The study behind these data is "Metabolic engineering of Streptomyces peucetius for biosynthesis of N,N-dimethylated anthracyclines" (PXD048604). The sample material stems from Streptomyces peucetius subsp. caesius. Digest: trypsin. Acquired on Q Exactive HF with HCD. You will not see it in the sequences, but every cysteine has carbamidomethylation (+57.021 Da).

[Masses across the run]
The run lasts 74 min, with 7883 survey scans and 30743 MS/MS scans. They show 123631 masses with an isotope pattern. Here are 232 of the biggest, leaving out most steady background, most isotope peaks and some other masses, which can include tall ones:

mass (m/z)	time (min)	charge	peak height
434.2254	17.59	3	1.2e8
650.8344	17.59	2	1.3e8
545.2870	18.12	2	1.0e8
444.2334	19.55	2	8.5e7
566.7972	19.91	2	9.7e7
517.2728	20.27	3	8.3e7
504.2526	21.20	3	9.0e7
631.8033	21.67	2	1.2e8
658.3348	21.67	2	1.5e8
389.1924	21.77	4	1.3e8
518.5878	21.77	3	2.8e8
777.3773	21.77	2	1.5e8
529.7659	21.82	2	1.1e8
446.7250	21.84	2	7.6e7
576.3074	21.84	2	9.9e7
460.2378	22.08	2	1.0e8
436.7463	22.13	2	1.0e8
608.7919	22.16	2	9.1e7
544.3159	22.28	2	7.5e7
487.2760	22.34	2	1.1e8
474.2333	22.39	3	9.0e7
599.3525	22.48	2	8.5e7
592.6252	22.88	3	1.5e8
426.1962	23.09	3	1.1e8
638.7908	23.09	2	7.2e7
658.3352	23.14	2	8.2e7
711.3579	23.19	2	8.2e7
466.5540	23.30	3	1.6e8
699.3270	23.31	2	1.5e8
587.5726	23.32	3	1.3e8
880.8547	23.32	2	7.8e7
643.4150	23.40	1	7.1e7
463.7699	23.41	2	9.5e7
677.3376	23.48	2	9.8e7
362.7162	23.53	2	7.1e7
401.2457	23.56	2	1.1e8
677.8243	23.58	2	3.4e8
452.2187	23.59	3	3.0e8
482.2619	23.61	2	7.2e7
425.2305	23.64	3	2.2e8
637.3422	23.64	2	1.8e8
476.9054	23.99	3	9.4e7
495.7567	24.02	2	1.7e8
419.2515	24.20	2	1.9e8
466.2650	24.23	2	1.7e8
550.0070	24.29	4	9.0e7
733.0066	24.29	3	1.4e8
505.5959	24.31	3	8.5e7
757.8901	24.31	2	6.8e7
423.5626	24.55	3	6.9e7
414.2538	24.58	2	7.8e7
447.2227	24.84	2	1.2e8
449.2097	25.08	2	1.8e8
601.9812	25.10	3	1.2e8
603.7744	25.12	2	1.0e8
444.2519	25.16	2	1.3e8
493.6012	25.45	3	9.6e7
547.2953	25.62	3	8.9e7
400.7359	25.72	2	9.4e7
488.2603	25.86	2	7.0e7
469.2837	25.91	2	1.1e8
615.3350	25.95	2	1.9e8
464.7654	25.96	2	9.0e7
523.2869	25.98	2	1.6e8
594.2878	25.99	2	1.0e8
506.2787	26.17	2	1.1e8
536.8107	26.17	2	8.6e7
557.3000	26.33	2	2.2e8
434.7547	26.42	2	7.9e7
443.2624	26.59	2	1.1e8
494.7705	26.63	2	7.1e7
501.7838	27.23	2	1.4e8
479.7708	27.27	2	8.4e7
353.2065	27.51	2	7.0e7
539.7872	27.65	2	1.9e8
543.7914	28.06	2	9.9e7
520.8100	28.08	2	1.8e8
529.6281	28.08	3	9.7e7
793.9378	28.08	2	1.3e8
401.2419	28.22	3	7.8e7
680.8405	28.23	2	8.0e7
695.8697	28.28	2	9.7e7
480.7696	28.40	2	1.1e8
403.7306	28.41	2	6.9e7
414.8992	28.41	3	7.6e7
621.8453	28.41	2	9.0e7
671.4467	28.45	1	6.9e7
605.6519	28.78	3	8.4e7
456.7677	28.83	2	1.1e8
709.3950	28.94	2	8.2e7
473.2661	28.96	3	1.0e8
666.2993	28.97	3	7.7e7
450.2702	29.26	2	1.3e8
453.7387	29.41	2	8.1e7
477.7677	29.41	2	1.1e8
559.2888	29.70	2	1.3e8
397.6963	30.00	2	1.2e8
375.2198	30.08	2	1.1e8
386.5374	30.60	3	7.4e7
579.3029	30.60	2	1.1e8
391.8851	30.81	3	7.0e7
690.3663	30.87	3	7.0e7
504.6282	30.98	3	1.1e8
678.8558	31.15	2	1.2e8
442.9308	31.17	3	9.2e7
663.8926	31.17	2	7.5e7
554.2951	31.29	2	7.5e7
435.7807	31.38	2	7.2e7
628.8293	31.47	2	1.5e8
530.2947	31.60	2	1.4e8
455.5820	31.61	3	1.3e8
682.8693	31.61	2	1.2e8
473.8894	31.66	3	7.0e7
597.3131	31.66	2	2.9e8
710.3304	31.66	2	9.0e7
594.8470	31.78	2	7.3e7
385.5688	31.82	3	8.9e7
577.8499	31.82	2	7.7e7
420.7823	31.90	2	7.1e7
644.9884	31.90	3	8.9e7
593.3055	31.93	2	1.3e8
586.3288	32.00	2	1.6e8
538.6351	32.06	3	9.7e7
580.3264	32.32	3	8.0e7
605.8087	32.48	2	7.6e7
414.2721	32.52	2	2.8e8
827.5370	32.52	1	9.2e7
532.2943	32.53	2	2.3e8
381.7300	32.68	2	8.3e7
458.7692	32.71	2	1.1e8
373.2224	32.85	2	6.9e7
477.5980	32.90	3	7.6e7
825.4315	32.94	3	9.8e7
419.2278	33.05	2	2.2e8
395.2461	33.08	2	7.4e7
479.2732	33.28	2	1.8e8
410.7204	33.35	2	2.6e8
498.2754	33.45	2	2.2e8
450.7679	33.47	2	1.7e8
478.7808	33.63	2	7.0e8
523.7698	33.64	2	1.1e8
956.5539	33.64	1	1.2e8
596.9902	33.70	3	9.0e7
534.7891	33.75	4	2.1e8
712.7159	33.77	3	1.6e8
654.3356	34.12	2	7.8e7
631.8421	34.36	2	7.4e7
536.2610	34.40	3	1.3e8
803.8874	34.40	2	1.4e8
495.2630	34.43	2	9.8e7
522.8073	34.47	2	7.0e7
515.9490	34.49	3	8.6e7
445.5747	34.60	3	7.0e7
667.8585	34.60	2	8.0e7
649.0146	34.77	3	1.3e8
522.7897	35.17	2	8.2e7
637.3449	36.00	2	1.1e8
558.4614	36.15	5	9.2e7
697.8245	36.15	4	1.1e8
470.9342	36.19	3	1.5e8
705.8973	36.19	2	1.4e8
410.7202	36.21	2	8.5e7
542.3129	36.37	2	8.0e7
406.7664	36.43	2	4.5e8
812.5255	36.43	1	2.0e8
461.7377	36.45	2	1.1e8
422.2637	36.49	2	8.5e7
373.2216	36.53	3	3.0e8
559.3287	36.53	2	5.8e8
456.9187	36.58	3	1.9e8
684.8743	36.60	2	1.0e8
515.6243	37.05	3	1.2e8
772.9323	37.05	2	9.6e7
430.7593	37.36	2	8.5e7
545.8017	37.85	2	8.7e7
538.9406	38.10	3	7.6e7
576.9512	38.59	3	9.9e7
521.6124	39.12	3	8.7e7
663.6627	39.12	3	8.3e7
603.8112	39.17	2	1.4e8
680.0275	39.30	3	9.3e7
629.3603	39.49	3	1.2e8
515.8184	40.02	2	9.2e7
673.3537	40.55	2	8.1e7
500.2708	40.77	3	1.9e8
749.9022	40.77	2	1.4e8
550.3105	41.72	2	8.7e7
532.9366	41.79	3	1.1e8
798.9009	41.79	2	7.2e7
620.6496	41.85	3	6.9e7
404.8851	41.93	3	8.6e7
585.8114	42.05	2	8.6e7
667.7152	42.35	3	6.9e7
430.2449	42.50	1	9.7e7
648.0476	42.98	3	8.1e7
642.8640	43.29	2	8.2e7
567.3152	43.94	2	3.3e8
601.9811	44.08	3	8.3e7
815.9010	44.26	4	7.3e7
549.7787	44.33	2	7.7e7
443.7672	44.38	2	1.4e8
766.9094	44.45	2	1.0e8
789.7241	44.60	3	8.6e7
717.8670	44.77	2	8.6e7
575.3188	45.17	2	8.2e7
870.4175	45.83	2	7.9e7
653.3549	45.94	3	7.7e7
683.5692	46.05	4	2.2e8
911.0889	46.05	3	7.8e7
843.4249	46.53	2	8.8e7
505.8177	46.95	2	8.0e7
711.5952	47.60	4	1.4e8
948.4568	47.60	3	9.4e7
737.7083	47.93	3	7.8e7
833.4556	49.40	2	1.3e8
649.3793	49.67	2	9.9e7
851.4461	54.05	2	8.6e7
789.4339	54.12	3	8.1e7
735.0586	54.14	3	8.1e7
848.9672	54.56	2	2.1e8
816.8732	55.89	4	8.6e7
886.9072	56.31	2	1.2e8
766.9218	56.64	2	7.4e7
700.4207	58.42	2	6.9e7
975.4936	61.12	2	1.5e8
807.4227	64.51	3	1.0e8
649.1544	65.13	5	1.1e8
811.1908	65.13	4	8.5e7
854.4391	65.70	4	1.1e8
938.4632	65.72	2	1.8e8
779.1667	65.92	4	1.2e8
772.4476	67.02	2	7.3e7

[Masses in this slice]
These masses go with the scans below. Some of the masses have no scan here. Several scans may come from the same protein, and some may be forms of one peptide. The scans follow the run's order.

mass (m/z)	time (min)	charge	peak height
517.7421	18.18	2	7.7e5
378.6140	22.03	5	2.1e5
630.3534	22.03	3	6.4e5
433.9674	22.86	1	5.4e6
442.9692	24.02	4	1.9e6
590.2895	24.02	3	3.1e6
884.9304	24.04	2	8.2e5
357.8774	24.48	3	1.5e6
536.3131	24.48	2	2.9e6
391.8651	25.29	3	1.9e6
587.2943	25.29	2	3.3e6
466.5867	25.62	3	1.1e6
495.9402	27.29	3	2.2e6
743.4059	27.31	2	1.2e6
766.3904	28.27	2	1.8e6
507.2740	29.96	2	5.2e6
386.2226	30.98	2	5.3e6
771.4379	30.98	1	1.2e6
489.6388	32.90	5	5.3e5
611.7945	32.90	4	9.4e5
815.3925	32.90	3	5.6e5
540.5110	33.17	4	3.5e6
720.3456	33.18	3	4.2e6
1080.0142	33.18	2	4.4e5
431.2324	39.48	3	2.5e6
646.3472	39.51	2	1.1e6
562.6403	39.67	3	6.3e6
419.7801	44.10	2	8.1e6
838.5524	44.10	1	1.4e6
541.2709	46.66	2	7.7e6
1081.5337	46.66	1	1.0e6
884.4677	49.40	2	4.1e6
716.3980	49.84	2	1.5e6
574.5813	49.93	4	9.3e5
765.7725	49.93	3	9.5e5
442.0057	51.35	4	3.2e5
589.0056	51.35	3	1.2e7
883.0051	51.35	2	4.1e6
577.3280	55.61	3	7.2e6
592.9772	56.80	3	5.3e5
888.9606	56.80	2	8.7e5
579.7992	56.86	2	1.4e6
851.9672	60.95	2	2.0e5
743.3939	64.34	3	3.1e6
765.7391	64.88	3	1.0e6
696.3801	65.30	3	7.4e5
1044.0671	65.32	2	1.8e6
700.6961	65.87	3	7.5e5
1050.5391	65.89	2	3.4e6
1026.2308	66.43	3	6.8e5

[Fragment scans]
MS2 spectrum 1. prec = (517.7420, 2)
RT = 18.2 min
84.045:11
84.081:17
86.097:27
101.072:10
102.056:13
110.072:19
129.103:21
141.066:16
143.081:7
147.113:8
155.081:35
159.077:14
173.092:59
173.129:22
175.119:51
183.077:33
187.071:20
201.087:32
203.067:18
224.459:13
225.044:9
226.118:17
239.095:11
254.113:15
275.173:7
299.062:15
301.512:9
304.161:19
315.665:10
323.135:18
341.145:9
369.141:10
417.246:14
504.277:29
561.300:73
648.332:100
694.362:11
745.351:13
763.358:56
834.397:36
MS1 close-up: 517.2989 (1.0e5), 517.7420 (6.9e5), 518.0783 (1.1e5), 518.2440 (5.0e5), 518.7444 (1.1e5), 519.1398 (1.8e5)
Assigned peaks: 84.05 -> E-H2O immonium, 86.10 -> L/I immonium, 102.06 -> a1+, 143.08 -> internal-AA, 159.08 -> internal-AD-CO, 173.09 -> a2+, 175.12 -> y1+, 183.08 -> b2-H2O+, 187.07 -> internal-AD, 201.09 -> b2+, 203.07 -> internal-DS, 254.11 -> b3-H2O+, 304.16 -> y2+, 315.67 -> y6-H2O++, 369.14 -> b4-H2O+, 417.25 -> y3+, 504.28 -> y4+, 561.30 -> y5+, 648.33 -> y6+, 745.35 -> y7-H2O+, 763.36 -> y7+, 834.40 -> y8+
Best candidate: EAADSGSLER - very strong, 99%

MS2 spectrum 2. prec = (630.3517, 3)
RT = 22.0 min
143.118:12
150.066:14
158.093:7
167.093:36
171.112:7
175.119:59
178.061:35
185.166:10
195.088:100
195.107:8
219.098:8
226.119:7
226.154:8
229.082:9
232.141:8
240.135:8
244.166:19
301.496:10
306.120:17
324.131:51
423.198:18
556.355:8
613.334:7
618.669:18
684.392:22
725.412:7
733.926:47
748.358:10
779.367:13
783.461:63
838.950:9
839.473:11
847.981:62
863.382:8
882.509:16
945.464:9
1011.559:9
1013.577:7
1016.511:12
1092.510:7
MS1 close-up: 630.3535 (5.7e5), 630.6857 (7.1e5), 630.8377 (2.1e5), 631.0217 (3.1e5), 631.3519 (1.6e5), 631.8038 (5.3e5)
Assigned peaks: 158.09 -> y1-NH3+, 167.09 -> a2+, 175.12 -> y1+, 195.09 -> b2+, 226.12 -> internal-PGA, 306.12 -> b3-H2O+, 324.13 -> b3+, 423.20 -> b4+, 556.36 -> y5+, 684.39 -> y13++, 725.41 -> y14-NH3++, 733.93 -> y14++, 783.46 -> y15++, 839.47 -> y16-NH3++, 847.98 -> y16++, 882.51 -> y9+, 1011.56 -> y10+
Best candidate: GHEVVVTREPGATPVGKR - strong, 90%

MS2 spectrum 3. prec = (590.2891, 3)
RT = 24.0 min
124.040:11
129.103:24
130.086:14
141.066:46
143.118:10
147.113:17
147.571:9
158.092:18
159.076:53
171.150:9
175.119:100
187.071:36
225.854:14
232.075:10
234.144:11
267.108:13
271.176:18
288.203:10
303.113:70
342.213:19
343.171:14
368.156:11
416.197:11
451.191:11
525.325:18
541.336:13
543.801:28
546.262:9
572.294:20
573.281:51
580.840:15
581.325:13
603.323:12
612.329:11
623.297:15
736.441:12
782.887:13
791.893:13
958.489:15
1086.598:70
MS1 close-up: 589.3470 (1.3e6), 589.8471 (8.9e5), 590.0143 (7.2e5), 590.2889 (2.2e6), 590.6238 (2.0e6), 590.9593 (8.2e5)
Assigned peaks: 129.10 -> y1-H2O+, 130.09 -> y1-NH3+, 147.11 -> y1+, 159.08 -> a2+, 187.07 -> b2+, 234.14 -> y2+, 271.18 -> y5++, 368.16 -> internal-TEH, 541.34 -> y5+, 543.80 -> y9++, 603.32 -> y10-H2O++, 612.33 -> y10++, 782.89 -> y13-H2O++, 791.89 -> y13++, 1086.60 -> y9+
Best candidate: GEETEHPYERPPLSK - strong, 90%

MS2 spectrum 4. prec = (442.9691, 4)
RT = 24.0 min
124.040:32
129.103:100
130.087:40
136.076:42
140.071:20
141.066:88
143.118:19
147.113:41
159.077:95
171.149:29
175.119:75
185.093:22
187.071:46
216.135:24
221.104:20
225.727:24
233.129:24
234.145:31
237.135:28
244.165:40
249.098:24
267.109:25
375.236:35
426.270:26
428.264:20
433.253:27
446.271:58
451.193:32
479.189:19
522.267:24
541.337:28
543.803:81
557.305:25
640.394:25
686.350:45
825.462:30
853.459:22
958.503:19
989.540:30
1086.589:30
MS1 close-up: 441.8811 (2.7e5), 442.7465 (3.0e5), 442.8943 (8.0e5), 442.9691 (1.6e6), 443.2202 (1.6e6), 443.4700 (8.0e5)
Same neutral mass as scan 3, in a different charge state and at about the same time. Shared peaks include scan 3's b2+, y1+, y2+, y5+, y9+ and y9++.
Assigned peaks: 129.10 -> y1-H2O+, 130.09 -> y1-NH3+, 136.08 -> Y immonium, 147.11 -> y1+, 159.08 -> a2+, 187.07 -> b2+, 216.14 -> y2-H2O+, 234.15 -> y2+, 426.27 -> y4-H2O+, 541.34 -> y5+, 543.80 -> y9++, 989.54 -> y8+, 1086.59 -> y9+
Best candidate: GEETEHPYERPPLSK - strong, 90%

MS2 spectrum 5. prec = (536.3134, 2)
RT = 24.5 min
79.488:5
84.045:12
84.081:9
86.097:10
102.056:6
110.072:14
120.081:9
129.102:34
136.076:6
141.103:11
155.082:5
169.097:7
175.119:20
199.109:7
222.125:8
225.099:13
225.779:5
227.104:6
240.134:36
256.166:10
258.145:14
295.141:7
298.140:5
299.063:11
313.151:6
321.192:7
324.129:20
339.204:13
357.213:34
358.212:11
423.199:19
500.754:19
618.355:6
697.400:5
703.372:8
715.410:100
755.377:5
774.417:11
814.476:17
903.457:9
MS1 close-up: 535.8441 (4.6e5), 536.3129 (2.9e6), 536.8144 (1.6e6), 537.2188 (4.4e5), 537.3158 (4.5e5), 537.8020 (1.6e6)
Assigned peaks: 84.05 -> E-H2O immonium, 84.08 -> K-NH3 immonium, 86.10 -> L/I immonium, 102.06 -> a1+, 175.12 -> y1+, 199.11 -> internal-PT, 240.13 -> b2-H2O+, 256.17 -> internal-AAL, 258.15 -> b2+, 339.20 -> b3-H2O+, 357.21 -> b3+, 358.21 -> y7++, 618.36 -> y6+, 715.41 -> y7+, 814.48 -> y8+
Best candidate: EKVPTAALSR - very strong, 99%

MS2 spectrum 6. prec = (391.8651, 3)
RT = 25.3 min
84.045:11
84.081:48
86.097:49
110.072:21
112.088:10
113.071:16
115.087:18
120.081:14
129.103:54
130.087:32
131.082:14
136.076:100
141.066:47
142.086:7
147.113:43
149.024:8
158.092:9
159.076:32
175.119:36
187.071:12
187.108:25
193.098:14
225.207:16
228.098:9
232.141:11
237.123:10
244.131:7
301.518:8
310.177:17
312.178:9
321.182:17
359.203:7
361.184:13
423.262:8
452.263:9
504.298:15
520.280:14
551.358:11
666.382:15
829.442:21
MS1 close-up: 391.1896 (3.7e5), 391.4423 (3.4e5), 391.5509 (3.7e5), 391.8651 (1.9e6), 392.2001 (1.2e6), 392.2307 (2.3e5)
Assigned peaks: 84.08 -> K-NH3 immonium, 86.10 -> L/I immonium, 129.10 -> y1-H2O+, 130.09 -> y1-NH3+, 136.08 -> Y immonium, 147.11 -> y1+, 159.08 -> a2+, 187.07 -> b2+, 244.13 -> internal-DK, 310.18 -> y2+, 423.26 -> y3+, 520.28 -> internal-YDKL, 551.36 -> y4+, 666.38 -> y5+, 829.44 -> y6+
Best candidate: ADGTYDKLYK - very strong, 99%

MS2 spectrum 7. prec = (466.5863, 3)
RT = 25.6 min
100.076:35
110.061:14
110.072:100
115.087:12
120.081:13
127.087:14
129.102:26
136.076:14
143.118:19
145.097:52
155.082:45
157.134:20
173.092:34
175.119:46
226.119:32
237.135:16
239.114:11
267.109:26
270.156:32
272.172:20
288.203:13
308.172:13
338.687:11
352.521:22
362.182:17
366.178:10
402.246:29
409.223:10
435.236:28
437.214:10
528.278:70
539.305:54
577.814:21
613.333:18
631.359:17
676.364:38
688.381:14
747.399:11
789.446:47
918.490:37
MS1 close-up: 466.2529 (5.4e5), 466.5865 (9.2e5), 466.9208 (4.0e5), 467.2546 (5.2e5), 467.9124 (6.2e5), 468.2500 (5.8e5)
Assigned peaks: 110.07 -> H immonium, 145.10 -> a2+, 155.08 -> b2-H2O+, 173.09 -> b2+, 175.12 -> y1+, 226.12 -> b3-H2O+, 237.14 -> internal-VH, 239.11 -> internal-HE-CO, 267.11 -> internal-HE, 270.16 -> y4++, 288.20 -> y2+, 308.17 -> internal-AVH, 338.69 -> y5++, 366.18 -> internal-VHE, 402.25 -> y3+, 409.22 -> y10+++, 437.21 -> internal-AVHE, 528.28 -> y8++, 539.31 -> y4+, 577.81 -> y9++, 613.33 -> y10++, 676.36 -> y5+, 789.45 -> y6+, 918.49 -> y7+
Best candidate: ATAVHELHHNLR - very strong, 99%

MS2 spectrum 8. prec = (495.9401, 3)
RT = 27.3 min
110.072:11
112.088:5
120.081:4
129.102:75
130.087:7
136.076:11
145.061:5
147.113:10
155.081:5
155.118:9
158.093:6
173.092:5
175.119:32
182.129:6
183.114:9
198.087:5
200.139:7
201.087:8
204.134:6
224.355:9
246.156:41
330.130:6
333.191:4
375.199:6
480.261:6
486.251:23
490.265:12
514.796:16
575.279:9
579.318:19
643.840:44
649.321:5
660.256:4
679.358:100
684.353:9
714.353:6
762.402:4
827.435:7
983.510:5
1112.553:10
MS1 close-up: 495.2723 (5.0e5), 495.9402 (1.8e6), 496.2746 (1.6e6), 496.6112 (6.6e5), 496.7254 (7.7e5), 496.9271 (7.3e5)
Assigned peaks: 112.09 -> R-NH3 immonium, 158.09 -> y1-NH3+, 173.09 -> internal-AE-CO, 175.12 -> y1+, 182.13 -> b2-H2O+, 183.11 -> b2-NH3+, 200.14 -> b2+, 201.09 -> internal-AE, 246.16 -> y2+, 330.13 -> internal-AEE, 375.20 -> y3+, 490.27 -> p-NH3+++, 514.80 -> y9++, 575.28 -> y5+, 579.32 -> y10++, 643.84 -> y11++, 679.36 -> y12++, 714.35 -> y6-NH3+, 827.44 -> y7-NH3+
Best candidate: KAEEALLRAEEAR - very strong, 99%

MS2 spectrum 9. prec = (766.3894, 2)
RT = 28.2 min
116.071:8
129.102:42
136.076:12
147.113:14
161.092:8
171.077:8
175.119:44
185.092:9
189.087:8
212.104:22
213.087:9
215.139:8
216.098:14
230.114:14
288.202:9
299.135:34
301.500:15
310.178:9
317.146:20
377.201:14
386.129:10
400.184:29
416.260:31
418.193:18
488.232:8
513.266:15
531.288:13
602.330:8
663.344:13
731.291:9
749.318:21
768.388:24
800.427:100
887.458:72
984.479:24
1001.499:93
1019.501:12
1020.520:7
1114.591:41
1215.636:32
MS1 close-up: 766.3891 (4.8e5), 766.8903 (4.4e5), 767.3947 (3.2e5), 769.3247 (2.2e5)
Assigned peaks: 161.09 -> a2+, 171.08 -> b2-H2O+, 175.12 -> y1+, 185.09 -> internal-SP, 189.09 -> b2+, 212.10 -> internal-QT-H2O, 215.14 -> internal-TL, 216.10 -> internal-SQ, 230.11 -> internal-QT, 288.20 -> y2+, 299.14 -> b3-H2O+, 317.15 -> b3+, 400.18 -> b4-H2O+, 416.26 -> y3+, 418.19 -> b4+, 513.27 -> b5-H2O+, 531.29 -> y4+, 602.33 -> y5+, 663.34 -> y12-H2O++, 800.43 -> y7+, 887.46 -> y8+, 1001.50 -> b10+, 1114.59 -> y10+, 1215.64 -> y11+
Best candidate: TSQTLNSPTADQIR - very strong, 99%

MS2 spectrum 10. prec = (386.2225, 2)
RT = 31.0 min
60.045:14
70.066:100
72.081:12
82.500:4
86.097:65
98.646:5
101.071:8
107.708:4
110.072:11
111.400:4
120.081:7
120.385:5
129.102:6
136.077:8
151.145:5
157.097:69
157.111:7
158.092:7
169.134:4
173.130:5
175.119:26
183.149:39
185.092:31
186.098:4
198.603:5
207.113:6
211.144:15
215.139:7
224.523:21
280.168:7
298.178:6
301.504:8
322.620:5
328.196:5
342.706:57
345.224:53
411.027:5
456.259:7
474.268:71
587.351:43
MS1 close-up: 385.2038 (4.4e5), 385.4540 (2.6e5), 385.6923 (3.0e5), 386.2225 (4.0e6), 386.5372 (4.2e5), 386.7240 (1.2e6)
Assigned peaks: 60.05 -> a1+, 70.07 -> P immonium, 86.10 -> L/I immonium, 157.10 -> a2+, 158.09 -> y1-NH3+, 175.12 -> y1+, 183.15 -> internal-PL-CO, 185.09 -> b2+, 211.14 -> internal-PL, 280.17 -> b3-H2O+, 298.18 -> b3+, 328.20 -> y3-NH3+, 342.71 -> y6++, 345.22 -> y3+, 456.26 -> y4-H2O+, 474.27 -> y4+, 587.35 -> y5+
Best candidate: SPLEGLR - very strong, 99%

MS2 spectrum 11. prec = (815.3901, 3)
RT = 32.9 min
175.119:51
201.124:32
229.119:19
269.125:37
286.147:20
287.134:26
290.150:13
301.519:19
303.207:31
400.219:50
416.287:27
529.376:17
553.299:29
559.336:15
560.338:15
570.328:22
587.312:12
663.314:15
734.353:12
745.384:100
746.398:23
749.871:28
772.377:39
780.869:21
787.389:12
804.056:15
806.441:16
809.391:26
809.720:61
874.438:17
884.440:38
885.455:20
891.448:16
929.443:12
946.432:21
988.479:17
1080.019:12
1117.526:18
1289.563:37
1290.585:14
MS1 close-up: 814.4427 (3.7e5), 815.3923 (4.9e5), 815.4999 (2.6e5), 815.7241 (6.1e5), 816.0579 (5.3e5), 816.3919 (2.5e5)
Assigned peaks: 175.12 -> y1+, 269.13 -> b2-NH3+, 286.15 -> b2+, 587.31 -> y4+, 663.31 -> b5+, 734.35 -> b6+, 749.87 -> y12++, 772.38 -> y19+++, 780.87 -> b13++, 787.39 -> y6+, 809.39 -> p-H2O+++, 809.72 -> p-NH3+++, 884.44 -> y7+, 891.45 -> y15++, 929.44 -> b16++, 946.43 -> b8+, 1080.02 -> y18++
Best candidate: ERFTEAPDRLESEPAEFHQR - strong, 90%

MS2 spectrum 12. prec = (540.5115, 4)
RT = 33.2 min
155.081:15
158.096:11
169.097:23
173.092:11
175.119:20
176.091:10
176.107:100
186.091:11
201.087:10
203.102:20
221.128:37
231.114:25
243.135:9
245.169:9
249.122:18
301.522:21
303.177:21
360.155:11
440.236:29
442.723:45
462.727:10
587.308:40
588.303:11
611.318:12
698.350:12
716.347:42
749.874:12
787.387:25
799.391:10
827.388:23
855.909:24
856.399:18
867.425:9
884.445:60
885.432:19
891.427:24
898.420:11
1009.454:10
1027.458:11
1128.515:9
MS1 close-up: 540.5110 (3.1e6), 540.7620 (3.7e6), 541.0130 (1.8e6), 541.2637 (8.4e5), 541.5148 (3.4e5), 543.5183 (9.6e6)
Compared with scan 11, the neutral mass is about 285.13 Da lighter. The peaks in common include that scan's y1+, y4+, y6+, y7+, y12++ and y15++.
Assigned peaks: 169.10 -> internal-AP, 173.09 -> internal-EA-CO, 175.12 -> y1+, 201.09 -> internal-EA, 221.13 -> a2+, 231.11 -> b2-H2O+, 243.14 -> internal-LE, 249.12 -> b2+, 303.18 -> y2+, 360.16 -> b3-H2O+, 440.24 -> y3+, 442.72 -> y7++, 587.31 -> y4+, 611.32 -> internal-PDRLE, 698.35 -> internal-PDRLES, 716.35 -> y5+, 749.87 -> y12++, 787.39 -> y6+, 855.91 -> y14++, 867.43 -> y7-NH3+, 884.45 -> y7+, 891.43 -> y15++, 1128.52 -> b10-H2O+
Best candidate: FTEAPDRLESEPAEFHQR - very strong, 99%

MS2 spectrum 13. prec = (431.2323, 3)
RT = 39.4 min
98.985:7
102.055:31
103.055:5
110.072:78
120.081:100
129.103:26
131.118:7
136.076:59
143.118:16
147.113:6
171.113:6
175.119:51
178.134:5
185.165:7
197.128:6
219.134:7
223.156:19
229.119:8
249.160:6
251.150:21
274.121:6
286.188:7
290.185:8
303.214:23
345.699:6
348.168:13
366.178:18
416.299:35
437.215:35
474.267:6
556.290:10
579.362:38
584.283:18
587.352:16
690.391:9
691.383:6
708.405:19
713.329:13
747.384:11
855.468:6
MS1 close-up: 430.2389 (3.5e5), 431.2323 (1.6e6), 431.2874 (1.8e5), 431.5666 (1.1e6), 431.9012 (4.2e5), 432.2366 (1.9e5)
Assigned peaks: 102.06 -> E immonium, 110.07 -> H immonium, 120.08 -> F immonium, 136.08 -> Y immonium, 175.12 -> y1+, 223.16 -> a2+, 229.12 -> internal-LD, 251.15 -> b2+, 286.19 -> y2-NH3+, 290.19 -> y4++, 303.21 -> y2+, 345.70 -> y5-H2O++, 348.17 -> b3-H2O+, 366.18 -> b3+, 416.30 -> y3+, 437.22 -> b4+, 556.29 -> a5+, 579.36 -> y4+, 584.28 -> b5+, 690.39 -> y5-H2O+, 691.38 -> y5-NH3+, 708.41 -> y5+, 713.33 -> b6+, 855.47 -> y6+
Best candidate: HLDAFEYLKR - very strong, 99%

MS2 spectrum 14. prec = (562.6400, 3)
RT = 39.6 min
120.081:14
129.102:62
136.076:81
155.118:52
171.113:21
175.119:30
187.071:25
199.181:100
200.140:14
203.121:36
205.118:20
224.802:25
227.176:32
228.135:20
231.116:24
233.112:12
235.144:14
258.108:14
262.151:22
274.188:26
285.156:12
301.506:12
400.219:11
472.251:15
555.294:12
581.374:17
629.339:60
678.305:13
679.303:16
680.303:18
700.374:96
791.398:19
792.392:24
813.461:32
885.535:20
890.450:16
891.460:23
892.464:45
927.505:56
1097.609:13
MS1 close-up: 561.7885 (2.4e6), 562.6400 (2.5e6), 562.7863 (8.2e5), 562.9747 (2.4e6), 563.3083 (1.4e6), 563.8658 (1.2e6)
Assigned peaks: none made
Best candidate: unknown

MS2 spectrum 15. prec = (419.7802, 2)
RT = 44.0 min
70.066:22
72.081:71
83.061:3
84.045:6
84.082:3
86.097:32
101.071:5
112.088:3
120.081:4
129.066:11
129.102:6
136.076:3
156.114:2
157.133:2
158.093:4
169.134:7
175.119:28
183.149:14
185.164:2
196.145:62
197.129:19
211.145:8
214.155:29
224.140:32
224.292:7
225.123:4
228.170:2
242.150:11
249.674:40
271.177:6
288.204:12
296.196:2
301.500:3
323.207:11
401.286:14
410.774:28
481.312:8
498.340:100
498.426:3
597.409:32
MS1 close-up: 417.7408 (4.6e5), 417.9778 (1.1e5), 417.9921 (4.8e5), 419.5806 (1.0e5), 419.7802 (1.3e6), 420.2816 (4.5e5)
Assigned peaks: 70.07 -> P immonium, 72.08 -> V immonium, 84.05 -> Q-NH3 immonium, 86.10 -> L/I immonium, 101.07 -> a1+, 112.09 -> R-NH3 immonium, 158.09 -> y1-NH3+, 169.13 -> internal-VP-CO, 175.12 -> y1+, 183.15 -> internal-PI-CO, 197.13 -> internal-VP, 211.15 -> internal-PI, 214.16 -> a2+, 224.14 -> b2-H2O+, 225.12 -> b2-NH3+, 242.15 -> b2+, 249.67 -> y4++, 271.18 -> y2-NH3+, 288.20 -> y2+, 323.21 -> b3-H2O+, 401.29 -> y3+, 410.77 -> p-H2O++, 481.31 -> y4-NH3+, 498.34 -> y4+, 597.41 -> y5+
Best candidate: QIVPILR - very strong, 99%

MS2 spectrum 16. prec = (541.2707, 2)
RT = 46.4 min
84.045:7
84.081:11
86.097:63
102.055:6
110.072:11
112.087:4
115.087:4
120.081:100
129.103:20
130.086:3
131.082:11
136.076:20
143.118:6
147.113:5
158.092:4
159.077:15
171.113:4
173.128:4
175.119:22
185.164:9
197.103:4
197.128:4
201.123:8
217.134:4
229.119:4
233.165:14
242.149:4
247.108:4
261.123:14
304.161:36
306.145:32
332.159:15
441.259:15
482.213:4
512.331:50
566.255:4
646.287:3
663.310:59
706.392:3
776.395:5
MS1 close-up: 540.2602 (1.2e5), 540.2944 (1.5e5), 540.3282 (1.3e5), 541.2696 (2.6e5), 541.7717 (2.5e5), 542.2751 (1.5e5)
Assigned peaks: 84.05 -> E-H2O immonium, 86.10 -> L/I immonium, 102.06 -> E immonium, 112.09 -> R-NH3 immonium, 120.08 -> F immonium, 131.08 -> a2+, 158.09 -> y1-NH3+, 159.08 -> b2+, 175.12 -> y1+, 304.16 -> y2+, 306.15 -> b3+, 332.16 -> y5++, 566.26 -> y4+, 646.29 -> y5-NH3+, 663.31 -> y5+, 776.40 -> y6+
Best candidate: SAFIPFDER - very strong, 98%

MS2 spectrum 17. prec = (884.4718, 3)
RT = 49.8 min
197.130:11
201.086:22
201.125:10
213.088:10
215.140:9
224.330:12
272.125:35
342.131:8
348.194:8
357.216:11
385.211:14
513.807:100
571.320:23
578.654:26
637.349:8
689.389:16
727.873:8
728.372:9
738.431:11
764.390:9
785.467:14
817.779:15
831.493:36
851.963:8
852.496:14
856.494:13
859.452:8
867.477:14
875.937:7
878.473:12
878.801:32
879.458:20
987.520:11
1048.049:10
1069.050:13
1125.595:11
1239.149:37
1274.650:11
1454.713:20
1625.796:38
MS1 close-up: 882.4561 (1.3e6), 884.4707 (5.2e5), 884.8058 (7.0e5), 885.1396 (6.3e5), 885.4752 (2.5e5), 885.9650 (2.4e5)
Assigned peaks: 201.09 -> b2+, 272.13 -> b3+, 348.19 -> internal-LYA, 357.22 -> a4+, 385.21 -> b4+, 513.81 -> y9++, 571.32 -> y5+, 689.39 -> y12++, 817.78 -> y22+++, 867.48 -> y15++, 878.47 -> p-H2O+++, 878.80 -> p-NH3+++, 987.52 -> y18-NH3++, 1069.05 -> y19-NH3++, 1125.60 -> y20-NH3++, 1239.15 -> b23++, 1274.65 -> b12+, 1625.80 -> b15+
Best candidate: AEALLYAADRAEHVDSVIRPALDR - strong, 90%

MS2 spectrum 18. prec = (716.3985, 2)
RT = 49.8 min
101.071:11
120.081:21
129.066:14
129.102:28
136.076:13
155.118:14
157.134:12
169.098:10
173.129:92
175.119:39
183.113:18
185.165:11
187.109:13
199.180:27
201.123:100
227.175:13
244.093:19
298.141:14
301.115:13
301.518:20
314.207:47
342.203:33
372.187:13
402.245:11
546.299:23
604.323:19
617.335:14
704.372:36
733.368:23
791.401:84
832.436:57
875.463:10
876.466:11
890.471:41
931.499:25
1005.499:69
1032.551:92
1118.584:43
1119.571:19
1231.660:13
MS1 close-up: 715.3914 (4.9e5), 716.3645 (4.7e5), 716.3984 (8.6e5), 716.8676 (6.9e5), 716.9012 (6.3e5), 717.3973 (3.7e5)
Assigned peaks: 101.07 -> internal-AG-CO, 129.07 -> internal-AG, 169.10 -> internal-VS-H2O, 173.13 -> a2+, 175.12 -> y1+, 183.11 -> b2-H2O+, 187.11 -> internal-VS, 199.18 -> internal-IL-CO, 201.12 -> b2+, 227.18 -> internal-IL, 314.21 -> b3+, 342.20 -> internal-LLD, 372.19 -> internal-GLSN, 546.30 -> y5+, 617.34 -> y6+, 704.37 -> y7+, 791.40 -> y8+, 890.47 -> y9+, 1005.50 -> y10+, 1118.58 -> y11+, 1231.66 -> y12+
Best candidate: SILLDVSSAGLSNR - very strong, 99%

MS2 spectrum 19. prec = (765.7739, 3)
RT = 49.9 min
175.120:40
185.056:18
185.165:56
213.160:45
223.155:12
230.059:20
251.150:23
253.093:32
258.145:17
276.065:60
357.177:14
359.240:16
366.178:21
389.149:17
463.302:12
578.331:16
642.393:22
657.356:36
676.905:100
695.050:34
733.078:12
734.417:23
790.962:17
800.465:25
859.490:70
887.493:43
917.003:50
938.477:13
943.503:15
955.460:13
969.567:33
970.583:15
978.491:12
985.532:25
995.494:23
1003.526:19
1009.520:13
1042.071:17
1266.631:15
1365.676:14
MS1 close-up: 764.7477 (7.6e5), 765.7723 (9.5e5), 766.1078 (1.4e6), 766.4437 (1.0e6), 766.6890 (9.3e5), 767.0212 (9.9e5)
Assigned peaks: 175.12 -> y1+, 185.17 -> a2+, 213.16 -> b2+, 223.16 -> internal-LH-CO, 251.15 -> internal-LH, 253.09 -> internal-HD, 359.24 -> y3+, 366.18 -> internal-LHD, 463.30 -> b4+, 578.33 -> b5+, 657.36 -> y18+++, 676.91 -> y13++, 695.05 -> y19+++, 734.42 -> y14++, 790.96 -> y15++, 859.49 -> y16++, 917.00 -> y17++, 943.50 -> b8+, 969.57 -> y9+, 985.53 -> y18++, 1042.07 -> y19++
Best candidate: VLLHDHLDGGLRPGTIIELAR - very strong, 99%

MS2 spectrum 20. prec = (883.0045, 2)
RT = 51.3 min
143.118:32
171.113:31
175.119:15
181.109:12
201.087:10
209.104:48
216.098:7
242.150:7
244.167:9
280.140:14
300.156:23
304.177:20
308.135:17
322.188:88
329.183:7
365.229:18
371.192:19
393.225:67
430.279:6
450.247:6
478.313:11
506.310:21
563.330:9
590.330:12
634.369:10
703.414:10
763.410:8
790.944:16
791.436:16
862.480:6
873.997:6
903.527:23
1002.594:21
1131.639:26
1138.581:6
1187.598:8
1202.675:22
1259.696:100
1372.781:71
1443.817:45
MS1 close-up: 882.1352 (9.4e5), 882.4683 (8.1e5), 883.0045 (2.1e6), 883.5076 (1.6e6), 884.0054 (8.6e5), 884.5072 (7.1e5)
Assigned peaks: 143.12 -> internal-LG-CO, 171.11 -> internal-LG, 175.12 -> y1+, 181.11 -> internal-AH-CO, 201.09 -> internal-AE, 209.10 -> internal-AH, 216.10 -> internal-SQ, 242.15 -> internal-ALG, 280.14 -> internal-AHA, 300.16 -> internal-AEV, 304.18 -> b3-H2O+, 322.19 -> b3+, 329.18 -> internal-LSQ, 365.23 -> a4+, 371.19 -> internal-LGAE, 393.23 -> b4+, 478.31 -> a5+, 506.31 -> b5+, 563.33 -> b6+, 590.33 -> y5+, 634.37 -> b7+, 703.41 -> y6+, 763.41 -> b8+, 790.94 -> y15++, 862.48 -> b9+, 874.00 -> p-H2O++, 903.53 -> y8+, 1002.59 -> y9+, 1131.64 -> y10+, 1202.68 -> y11+, 1259.70 -> y12+, 1372.78 -> y13+, 1443.82 -> y14+
Best candidate: IAHALGAEVTVLSQSLR - very strong, 99%

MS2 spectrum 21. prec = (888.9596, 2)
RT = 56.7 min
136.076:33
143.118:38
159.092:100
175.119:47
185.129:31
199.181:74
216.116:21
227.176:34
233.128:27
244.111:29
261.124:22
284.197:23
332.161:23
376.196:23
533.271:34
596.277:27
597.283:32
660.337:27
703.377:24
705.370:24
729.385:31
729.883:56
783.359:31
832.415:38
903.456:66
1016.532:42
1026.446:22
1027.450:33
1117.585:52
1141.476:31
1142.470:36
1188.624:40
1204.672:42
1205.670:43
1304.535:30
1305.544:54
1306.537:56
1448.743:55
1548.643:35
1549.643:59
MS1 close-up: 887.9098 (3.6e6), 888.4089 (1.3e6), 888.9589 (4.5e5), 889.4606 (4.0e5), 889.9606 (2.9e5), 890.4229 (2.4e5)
Assigned peaks: 136.08 -> Y immonium, 175.12 -> y1+, 185.13 -> b2+, 332.16 -> internal-PYA, 533.27 -> y5+, 660.34 -> b7+, 703.38 -> y7+, 832.42 -> y8+, 903.46 -> y9+, 1016.53 -> y10+, 1117.59 -> y11+, 1188.62 -> y12+, 1448.74 -> y14+
Best candidate: LAGSPYATLAEAVGAETR - very strong, 99%

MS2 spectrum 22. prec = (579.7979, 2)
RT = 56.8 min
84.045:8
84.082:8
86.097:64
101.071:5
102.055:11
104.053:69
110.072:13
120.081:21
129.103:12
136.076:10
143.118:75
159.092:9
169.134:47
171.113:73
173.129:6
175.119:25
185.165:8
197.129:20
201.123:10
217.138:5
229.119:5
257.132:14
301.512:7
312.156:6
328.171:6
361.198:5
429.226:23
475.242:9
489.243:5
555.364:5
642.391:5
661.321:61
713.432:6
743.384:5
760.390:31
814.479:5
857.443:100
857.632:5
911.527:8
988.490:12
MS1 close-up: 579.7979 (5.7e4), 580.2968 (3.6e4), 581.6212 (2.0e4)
Assigned peaks: 104.05 -> M immonium, 143.12 -> a2+, 159.09 -> W immonium, 169.13 -> internal-PV-CO, 171.11 -> b2+, 175.12 -> y1+, 197.13 -> internal-PV, 328.17 -> internal-VMP, 361.20 -> y2+, 429.23 -> y6++, 475.24 -> y3+, 661.32 -> y4+, 760.39 -> y5+, 857.44 -> y6+, 988.49 -> y7+
Best candidate: AVMPVWNWR - very strong, 99%

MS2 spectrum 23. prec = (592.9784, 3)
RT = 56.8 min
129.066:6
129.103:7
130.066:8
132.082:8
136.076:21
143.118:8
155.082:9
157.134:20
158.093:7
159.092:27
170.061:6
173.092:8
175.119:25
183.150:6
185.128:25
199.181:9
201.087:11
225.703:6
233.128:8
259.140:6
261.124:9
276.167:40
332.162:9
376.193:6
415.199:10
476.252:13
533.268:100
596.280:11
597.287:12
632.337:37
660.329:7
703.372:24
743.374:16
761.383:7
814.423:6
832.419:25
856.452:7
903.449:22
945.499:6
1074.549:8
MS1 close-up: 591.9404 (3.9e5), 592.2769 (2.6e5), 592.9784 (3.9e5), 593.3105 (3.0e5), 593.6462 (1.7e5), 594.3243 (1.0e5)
Same neutral mass as scan 21, in a different charge state and at about the same time. Shared peaks include scan 21's b2+, b7+, y1+, y5+, y7+, y8+ and y9+.
Assigned peaks: 129.07 -> internal-AG, 136.08 -> Y immonium, 155.08 -> internal-AT-H2O, 157.13 -> a2+, 158.09 -> y1-NH3+, 173.09 -> internal-AT, 175.12 -> y1+, 185.13 -> b2+, 201.09 -> internal-AE, 233.13 -> internal-PY-CO, 259.14 -> y2-NH3+, 261.12 -> internal-PY, 276.17 -> y2+, 332.16 -> internal-PYA, 476.25 -> y4+, 533.27 -> y5+, 632.34 -> y6+, 660.33 -> b7+, 703.37 -> y7+, 743.37 -> b8-H2O+, 761.38 -> b8+, 832.42 -> y8+, 856.45 -> b9-H2O+, 903.45 -> y9+, 945.50 -> b10+, 1074.55 -> b11+
Best candidate: LAGSPYATLAEAVGAETR - very strong, 99%

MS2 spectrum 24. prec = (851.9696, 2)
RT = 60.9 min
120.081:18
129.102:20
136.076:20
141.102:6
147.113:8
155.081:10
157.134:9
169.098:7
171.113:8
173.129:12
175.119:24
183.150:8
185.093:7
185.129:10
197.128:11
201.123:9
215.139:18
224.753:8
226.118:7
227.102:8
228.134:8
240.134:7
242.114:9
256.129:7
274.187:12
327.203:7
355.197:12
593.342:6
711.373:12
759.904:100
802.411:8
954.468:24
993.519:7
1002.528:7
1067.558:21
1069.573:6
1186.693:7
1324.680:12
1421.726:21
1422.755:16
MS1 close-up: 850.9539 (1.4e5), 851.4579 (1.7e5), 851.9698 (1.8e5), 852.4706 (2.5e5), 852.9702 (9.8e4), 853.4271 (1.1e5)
Assigned peaks: 136.08 -> Y immonium, 155.08 -> internal-PG, 157.13 -> a2+, 173.13 -> internal-SI-CO, 175.12 -> y1+, 185.13 -> b2+, 197.13 -> internal-IT-H2O, 201.12 -> internal-SI, 215.14 -> internal-IT, 242.11 -> internal-PGS, 355.20 -> internal-PGSI, 593.34 -> y5+, 711.37 -> y13++, 759.90 -> y14++, 954.47 -> y8+, 1067.56 -> y9+, 1324.68 -> y12+
Best candidate: ALPPGSIITMEYVVGR - strong, 90%

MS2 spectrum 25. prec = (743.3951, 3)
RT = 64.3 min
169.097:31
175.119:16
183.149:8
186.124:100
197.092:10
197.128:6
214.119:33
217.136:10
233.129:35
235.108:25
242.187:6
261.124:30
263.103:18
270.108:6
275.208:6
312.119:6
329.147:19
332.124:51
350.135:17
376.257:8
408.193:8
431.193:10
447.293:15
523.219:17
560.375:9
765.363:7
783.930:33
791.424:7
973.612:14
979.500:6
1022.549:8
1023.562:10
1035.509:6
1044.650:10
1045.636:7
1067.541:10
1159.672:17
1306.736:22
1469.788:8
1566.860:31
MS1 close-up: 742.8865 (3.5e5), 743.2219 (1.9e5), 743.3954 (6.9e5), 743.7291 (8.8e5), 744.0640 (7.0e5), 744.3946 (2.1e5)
Assigned peaks: 186.12 -> a2+, 197.09 -> b2-NH3+, 197.13 -> internal-VP, 214.12 -> b2+, 233.13 -> internal-PY-CO, 235.11 -> internal-FS, 261.12 -> internal-PY, 263.10 -> internal-DF, 275.21 -> y2+, 312.12 -> b3-NH3+, 329.15 -> b3+, 332.12 -> internal-DFS-H2O, 350.14 -> internal-DFS, 376.26 -> y3+, 408.19 -> internal-PYF, 447.29 -> y4+, 523.22 -> internal-PYFD, 560.38 -> y5+, 783.93 -> y14++, 973.61 -> y9+, 1044.65 -> y10+, 1159.67 -> y11+, 1306.74 -> y12+, 1469.79 -> y13+, 1566.86 -> y14+
Best candidate: NVDFSVPYFDATQALLATKK - very strong, 99%

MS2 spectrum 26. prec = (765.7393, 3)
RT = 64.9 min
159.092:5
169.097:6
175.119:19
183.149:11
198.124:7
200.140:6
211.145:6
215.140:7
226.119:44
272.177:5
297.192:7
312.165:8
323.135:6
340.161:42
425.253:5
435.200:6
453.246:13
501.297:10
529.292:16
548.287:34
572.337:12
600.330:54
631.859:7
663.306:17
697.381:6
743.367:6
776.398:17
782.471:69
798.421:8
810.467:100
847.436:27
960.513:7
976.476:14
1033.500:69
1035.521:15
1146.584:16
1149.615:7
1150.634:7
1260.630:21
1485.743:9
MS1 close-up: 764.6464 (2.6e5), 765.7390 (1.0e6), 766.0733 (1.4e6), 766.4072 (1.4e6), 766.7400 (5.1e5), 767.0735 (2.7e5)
Assigned peaks: 169.10 -> internal-AP, 175.12 -> y1+, 183.15 -> internal-PL-CO, 198.12 -> internal-PQ-CO, 211.15 -> internal-PL, 226.12 -> internal-PQ, 340.16 -> internal-PQN, 435.20 -> y3+, 453.25 -> internal-LPQN, 501.30 -> a5+, 529.29 -> b5+, 548.29 -> y4+, 572.34 -> a6+, 600.33 -> b6+, 631.86 -> b12++, 697.38 -> b7+, 743.37 -> y13++, 776.40 -> y6+, 782.47 -> a8+, 810.47 -> b8+, 847.44 -> y7+, 976.48 -> y8+, 1033.50 -> y9+, 1146.58 -> y10+, 1149.62 -> b11+, 1260.63 -> y11+, 1485.74 -> y13+
Best candidate: RAMGIAPLPQNLGEAIDLMER - very strong, 99%

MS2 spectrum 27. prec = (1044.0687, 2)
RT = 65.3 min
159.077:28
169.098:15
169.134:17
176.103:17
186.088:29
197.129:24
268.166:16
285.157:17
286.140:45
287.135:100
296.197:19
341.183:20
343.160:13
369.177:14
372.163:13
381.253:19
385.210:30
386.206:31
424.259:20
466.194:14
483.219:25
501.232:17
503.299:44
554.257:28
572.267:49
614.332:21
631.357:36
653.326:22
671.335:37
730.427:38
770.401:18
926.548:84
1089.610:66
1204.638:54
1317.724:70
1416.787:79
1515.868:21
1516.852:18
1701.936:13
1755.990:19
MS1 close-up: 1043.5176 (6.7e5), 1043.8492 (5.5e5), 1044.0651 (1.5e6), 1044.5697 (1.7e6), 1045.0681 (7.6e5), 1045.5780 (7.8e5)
Assigned peaks: 159.08 -> b2+, 169.13 -> internal-PV-CO, 186.09 -> internal-GQ, 197.13 -> internal-PV, 285.16 -> internal-GQV, 286.14 -> internal-VDA, 287.14 -> b3+, 296.20 -> internal-PVV, 343.16 -> internal-QVD, 369.18 -> b4-NH3+, 385.21 -> internal-VDAV, 386.21 -> b4+, 424.26 -> internal-PVVQ, 483.22 -> b5-H2O+, 501.23 -> b5+, 503.30 -> y4+, 554.26 -> b6-H2O+, 572.27 -> b6+, 614.33 -> y5-NH3+, 631.36 -> y5+, 653.33 -> b7-H2O+, 671.34 -> b7+, 730.43 -> y6+, 770.40 -> b8+, 926.55 -> y8+, 1089.61 -> y9+, 1204.64 -> y10+, 1317.72 -> y11+, 1416.79 -> y12+, 1515.87 -> y13+, 1701.94 -> y15+
Best candidate: TGQVDAVVIDYPVVQGWLK - very strong, 99%

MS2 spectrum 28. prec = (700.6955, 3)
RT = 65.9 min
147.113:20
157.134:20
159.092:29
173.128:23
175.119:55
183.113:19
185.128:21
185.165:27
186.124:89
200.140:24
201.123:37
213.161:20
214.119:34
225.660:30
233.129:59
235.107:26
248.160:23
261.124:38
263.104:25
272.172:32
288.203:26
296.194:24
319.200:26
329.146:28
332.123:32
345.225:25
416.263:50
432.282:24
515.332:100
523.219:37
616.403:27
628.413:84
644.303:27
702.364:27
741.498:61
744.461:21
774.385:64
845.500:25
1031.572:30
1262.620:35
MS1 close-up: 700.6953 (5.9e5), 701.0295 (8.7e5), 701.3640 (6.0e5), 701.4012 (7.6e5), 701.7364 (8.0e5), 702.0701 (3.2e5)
Relative to scan 25, this peptide measures about 128.10 Da lighter. Recurring here: that scan's b2+ and b3+. Moved by the same mass: scan 25's y2+ to 147.11 (y1+ here), y3+ to 248.16 (y2+ here), y4+ to 319.20 (y3+ here), y5+ to 432.28 (y4+ here), y11+ to 1031.57 (y10+ here).
Assigned peaks: 147.11 -> y1+, 186.12 -> a2+, 214.12 -> b2+, 248.16 -> y2+, 319.20 -> y3+, 329.15 -> b3+, 432.28 -> y4+, 523.22 -> internal-PYFD, 616.40 -> y6+, 644.30 -> b6-H2O+, 744.46 -> y7+, 1031.57 -> y10+
Best candidate: NVDFSVPYFDATQALLATK - very strong, 99%

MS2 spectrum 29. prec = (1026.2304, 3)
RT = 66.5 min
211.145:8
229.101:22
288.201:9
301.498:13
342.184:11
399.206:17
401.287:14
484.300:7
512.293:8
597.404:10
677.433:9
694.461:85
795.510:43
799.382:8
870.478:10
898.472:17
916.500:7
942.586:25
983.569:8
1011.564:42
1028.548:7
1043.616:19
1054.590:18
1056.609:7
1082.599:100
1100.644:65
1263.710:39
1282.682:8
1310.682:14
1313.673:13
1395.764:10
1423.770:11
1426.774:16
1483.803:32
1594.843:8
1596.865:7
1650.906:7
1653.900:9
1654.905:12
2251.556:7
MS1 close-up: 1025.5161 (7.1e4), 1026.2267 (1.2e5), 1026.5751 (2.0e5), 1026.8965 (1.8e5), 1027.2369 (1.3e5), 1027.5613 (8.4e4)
Assigned peaks: 229.10 -> internal-PM, 288.20 -> y2+, 342.18 -> internal-PMI, 399.21 -> internal-PMIG, 401.29 -> y3+, 512.29 -> internal-PMIGL, 597.40 -> y5+, 677.43 -> y6-NH3+, 694.46 -> y6+, 795.51 -> y7+, 870.48 -> a8+, 898.47 -> b8+, 942.59 -> y8+, 983.57 -> a9+, 1011.56 -> b9+, 1043.62 -> y9+, 1082.60 -> b10+, 1100.64 -> y10+, 1263.71 -> y11+, 1310.68 -> b12+, 1423.77 -> b13+, 1426.77 -> y12+, 1483.80 -> y13+, 1596.87 -> y14+, 1650.91 -> b16+, 1653.90 -> y15+, 1654.91 -> y15+ 13C
Best candidate: TLADRNQVLAPMIGLGYYGTFTPPVILR - very strong, 99%

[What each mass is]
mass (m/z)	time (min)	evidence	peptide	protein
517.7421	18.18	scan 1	EAADSGSLER	add
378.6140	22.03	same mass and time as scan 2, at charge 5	GHEVVVTREPGATPVGKR	tmk
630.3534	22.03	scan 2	GHEVVVTREPGATPVGKR	tmk
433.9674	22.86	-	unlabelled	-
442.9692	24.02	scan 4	GEETEHPYERPPLSK	-
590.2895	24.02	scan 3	GEETEHPYERPPLSK	-
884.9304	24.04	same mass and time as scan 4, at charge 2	GEETEHPYERPPLSK	-
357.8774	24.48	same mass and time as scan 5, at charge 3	EKVPTAALSR	-
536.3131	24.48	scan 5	EKVPTAALSR	-
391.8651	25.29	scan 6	ADGTYDKLYK	ABC transporter substrate-binding protein (A0ABY6IIE9)
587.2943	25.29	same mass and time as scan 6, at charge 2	ADGTYDKLYK	ABC transporter substrate-binding protein (A0ABY6IIE9)
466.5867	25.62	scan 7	ATAVHELHHNLR	-
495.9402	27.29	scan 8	KAEEALLRAEEAR	tmk
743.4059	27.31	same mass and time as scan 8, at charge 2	KAEEALLRAEEAR	tmk
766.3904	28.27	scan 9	TSQTLNSPTADQIR	add
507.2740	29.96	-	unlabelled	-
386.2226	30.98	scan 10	SPLEGLR	tmk
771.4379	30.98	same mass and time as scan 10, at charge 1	SPLEGLR	tmk
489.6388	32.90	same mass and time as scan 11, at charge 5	ERFTEAPDRLESEPAEFHQR	tmk
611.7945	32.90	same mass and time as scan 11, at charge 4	ERFTEAPDRLESEPAEFHQR	tmk
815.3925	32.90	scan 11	ERFTEAPDRLESEPAEFHQR	tmk
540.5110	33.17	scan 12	FTEAPDRLESEPAEFHQR	tmk
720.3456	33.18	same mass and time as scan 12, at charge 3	FTEAPDRLESEPAEFHQR	tmk
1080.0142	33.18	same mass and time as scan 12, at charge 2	FTEAPDRLESEPAEFHQR	tmk
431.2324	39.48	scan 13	HLDAFEYLKR	add
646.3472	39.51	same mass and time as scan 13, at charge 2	HLDAFEYLKR	add
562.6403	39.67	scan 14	unlabelled	-
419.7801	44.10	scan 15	QIVPILR	-
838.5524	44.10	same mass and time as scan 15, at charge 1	QIVPILR	-
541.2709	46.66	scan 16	SAFIPFDER	add
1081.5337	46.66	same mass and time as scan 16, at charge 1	SAFIPFDER	add
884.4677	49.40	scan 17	AEALLYAADRAEHVDSVIRPALDR	tmk
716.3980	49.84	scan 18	SILLDVSSAGLSNR	tmk
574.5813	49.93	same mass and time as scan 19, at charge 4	VLLHDHLDGGLRPGTIIELAR	add
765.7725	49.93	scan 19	VLLHDHLDGGLRPGTIIELAR	add
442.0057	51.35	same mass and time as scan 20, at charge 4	IAHALGAEVTVLSQSLR	-
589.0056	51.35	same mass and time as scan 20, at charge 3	IAHALGAEVTVLSQSLR	-
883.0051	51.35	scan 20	IAHALGAEVTVLSQSLR	-
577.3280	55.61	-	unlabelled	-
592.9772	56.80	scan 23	LAGSPYATLAEAVGAETR	-
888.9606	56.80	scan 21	LAGSPYATLAEAVGAETR	-
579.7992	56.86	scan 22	AVMPVWNWR	-
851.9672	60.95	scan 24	ALPPGSIITMEYVVGR	-
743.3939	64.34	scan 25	NVDFSVPYFDATQALLATKK	ABC transporter substrate-binding protein (A0ABY6IIE9)
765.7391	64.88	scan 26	RAMGIAPLPQNLGEAIDLMER	-
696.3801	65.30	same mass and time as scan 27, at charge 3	TGQVDAVVIDYPVVQGWLK	ABC transporter substrate-binding protein (A0ABY6IIE9)
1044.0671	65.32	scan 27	TGQVDAVVIDYPVVQGWLK	ABC transporter substrate-binding protein (A0ABY6IIE9)
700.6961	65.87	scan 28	NVDFSVPYFDATQALLATK	ABC transporter substrate-binding protein (A0ABY6IIE9)
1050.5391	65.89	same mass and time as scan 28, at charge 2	NVDFSVPYFDATQALLATK	ABC transporter substrate-binding protein (A0ABY6IIE9)
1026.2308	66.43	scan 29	TLADRNQVLAPMIGLGYYGTFTPPVILR	-

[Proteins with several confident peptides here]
- Scans 1, 9, 13, 16 and 19: 5 peptides of Adenosine deaminase (add, A0ABY6IAL5). These scans cover residues 2-15, 20-40, 61-70, 195-204 and 341-349 of its 378 residues.
- Scans 2, 8, 10, 11, 12, 17 and 18: 7 peptides of Thymidylate kinase (tmk, A0ABY6IA16). These scans cover residues 281-287, 549-566, 569-606, 662-681 and 853-865 of its 1039 residues.
- Scans 6, 25, 27 and 28: 4 peptides of ABC transporter substrate-binding protein (OGH68_34655, A0ABY6IIE9). These scans cover residues 104-123, 173-191 and 235-244 of its 255 residues.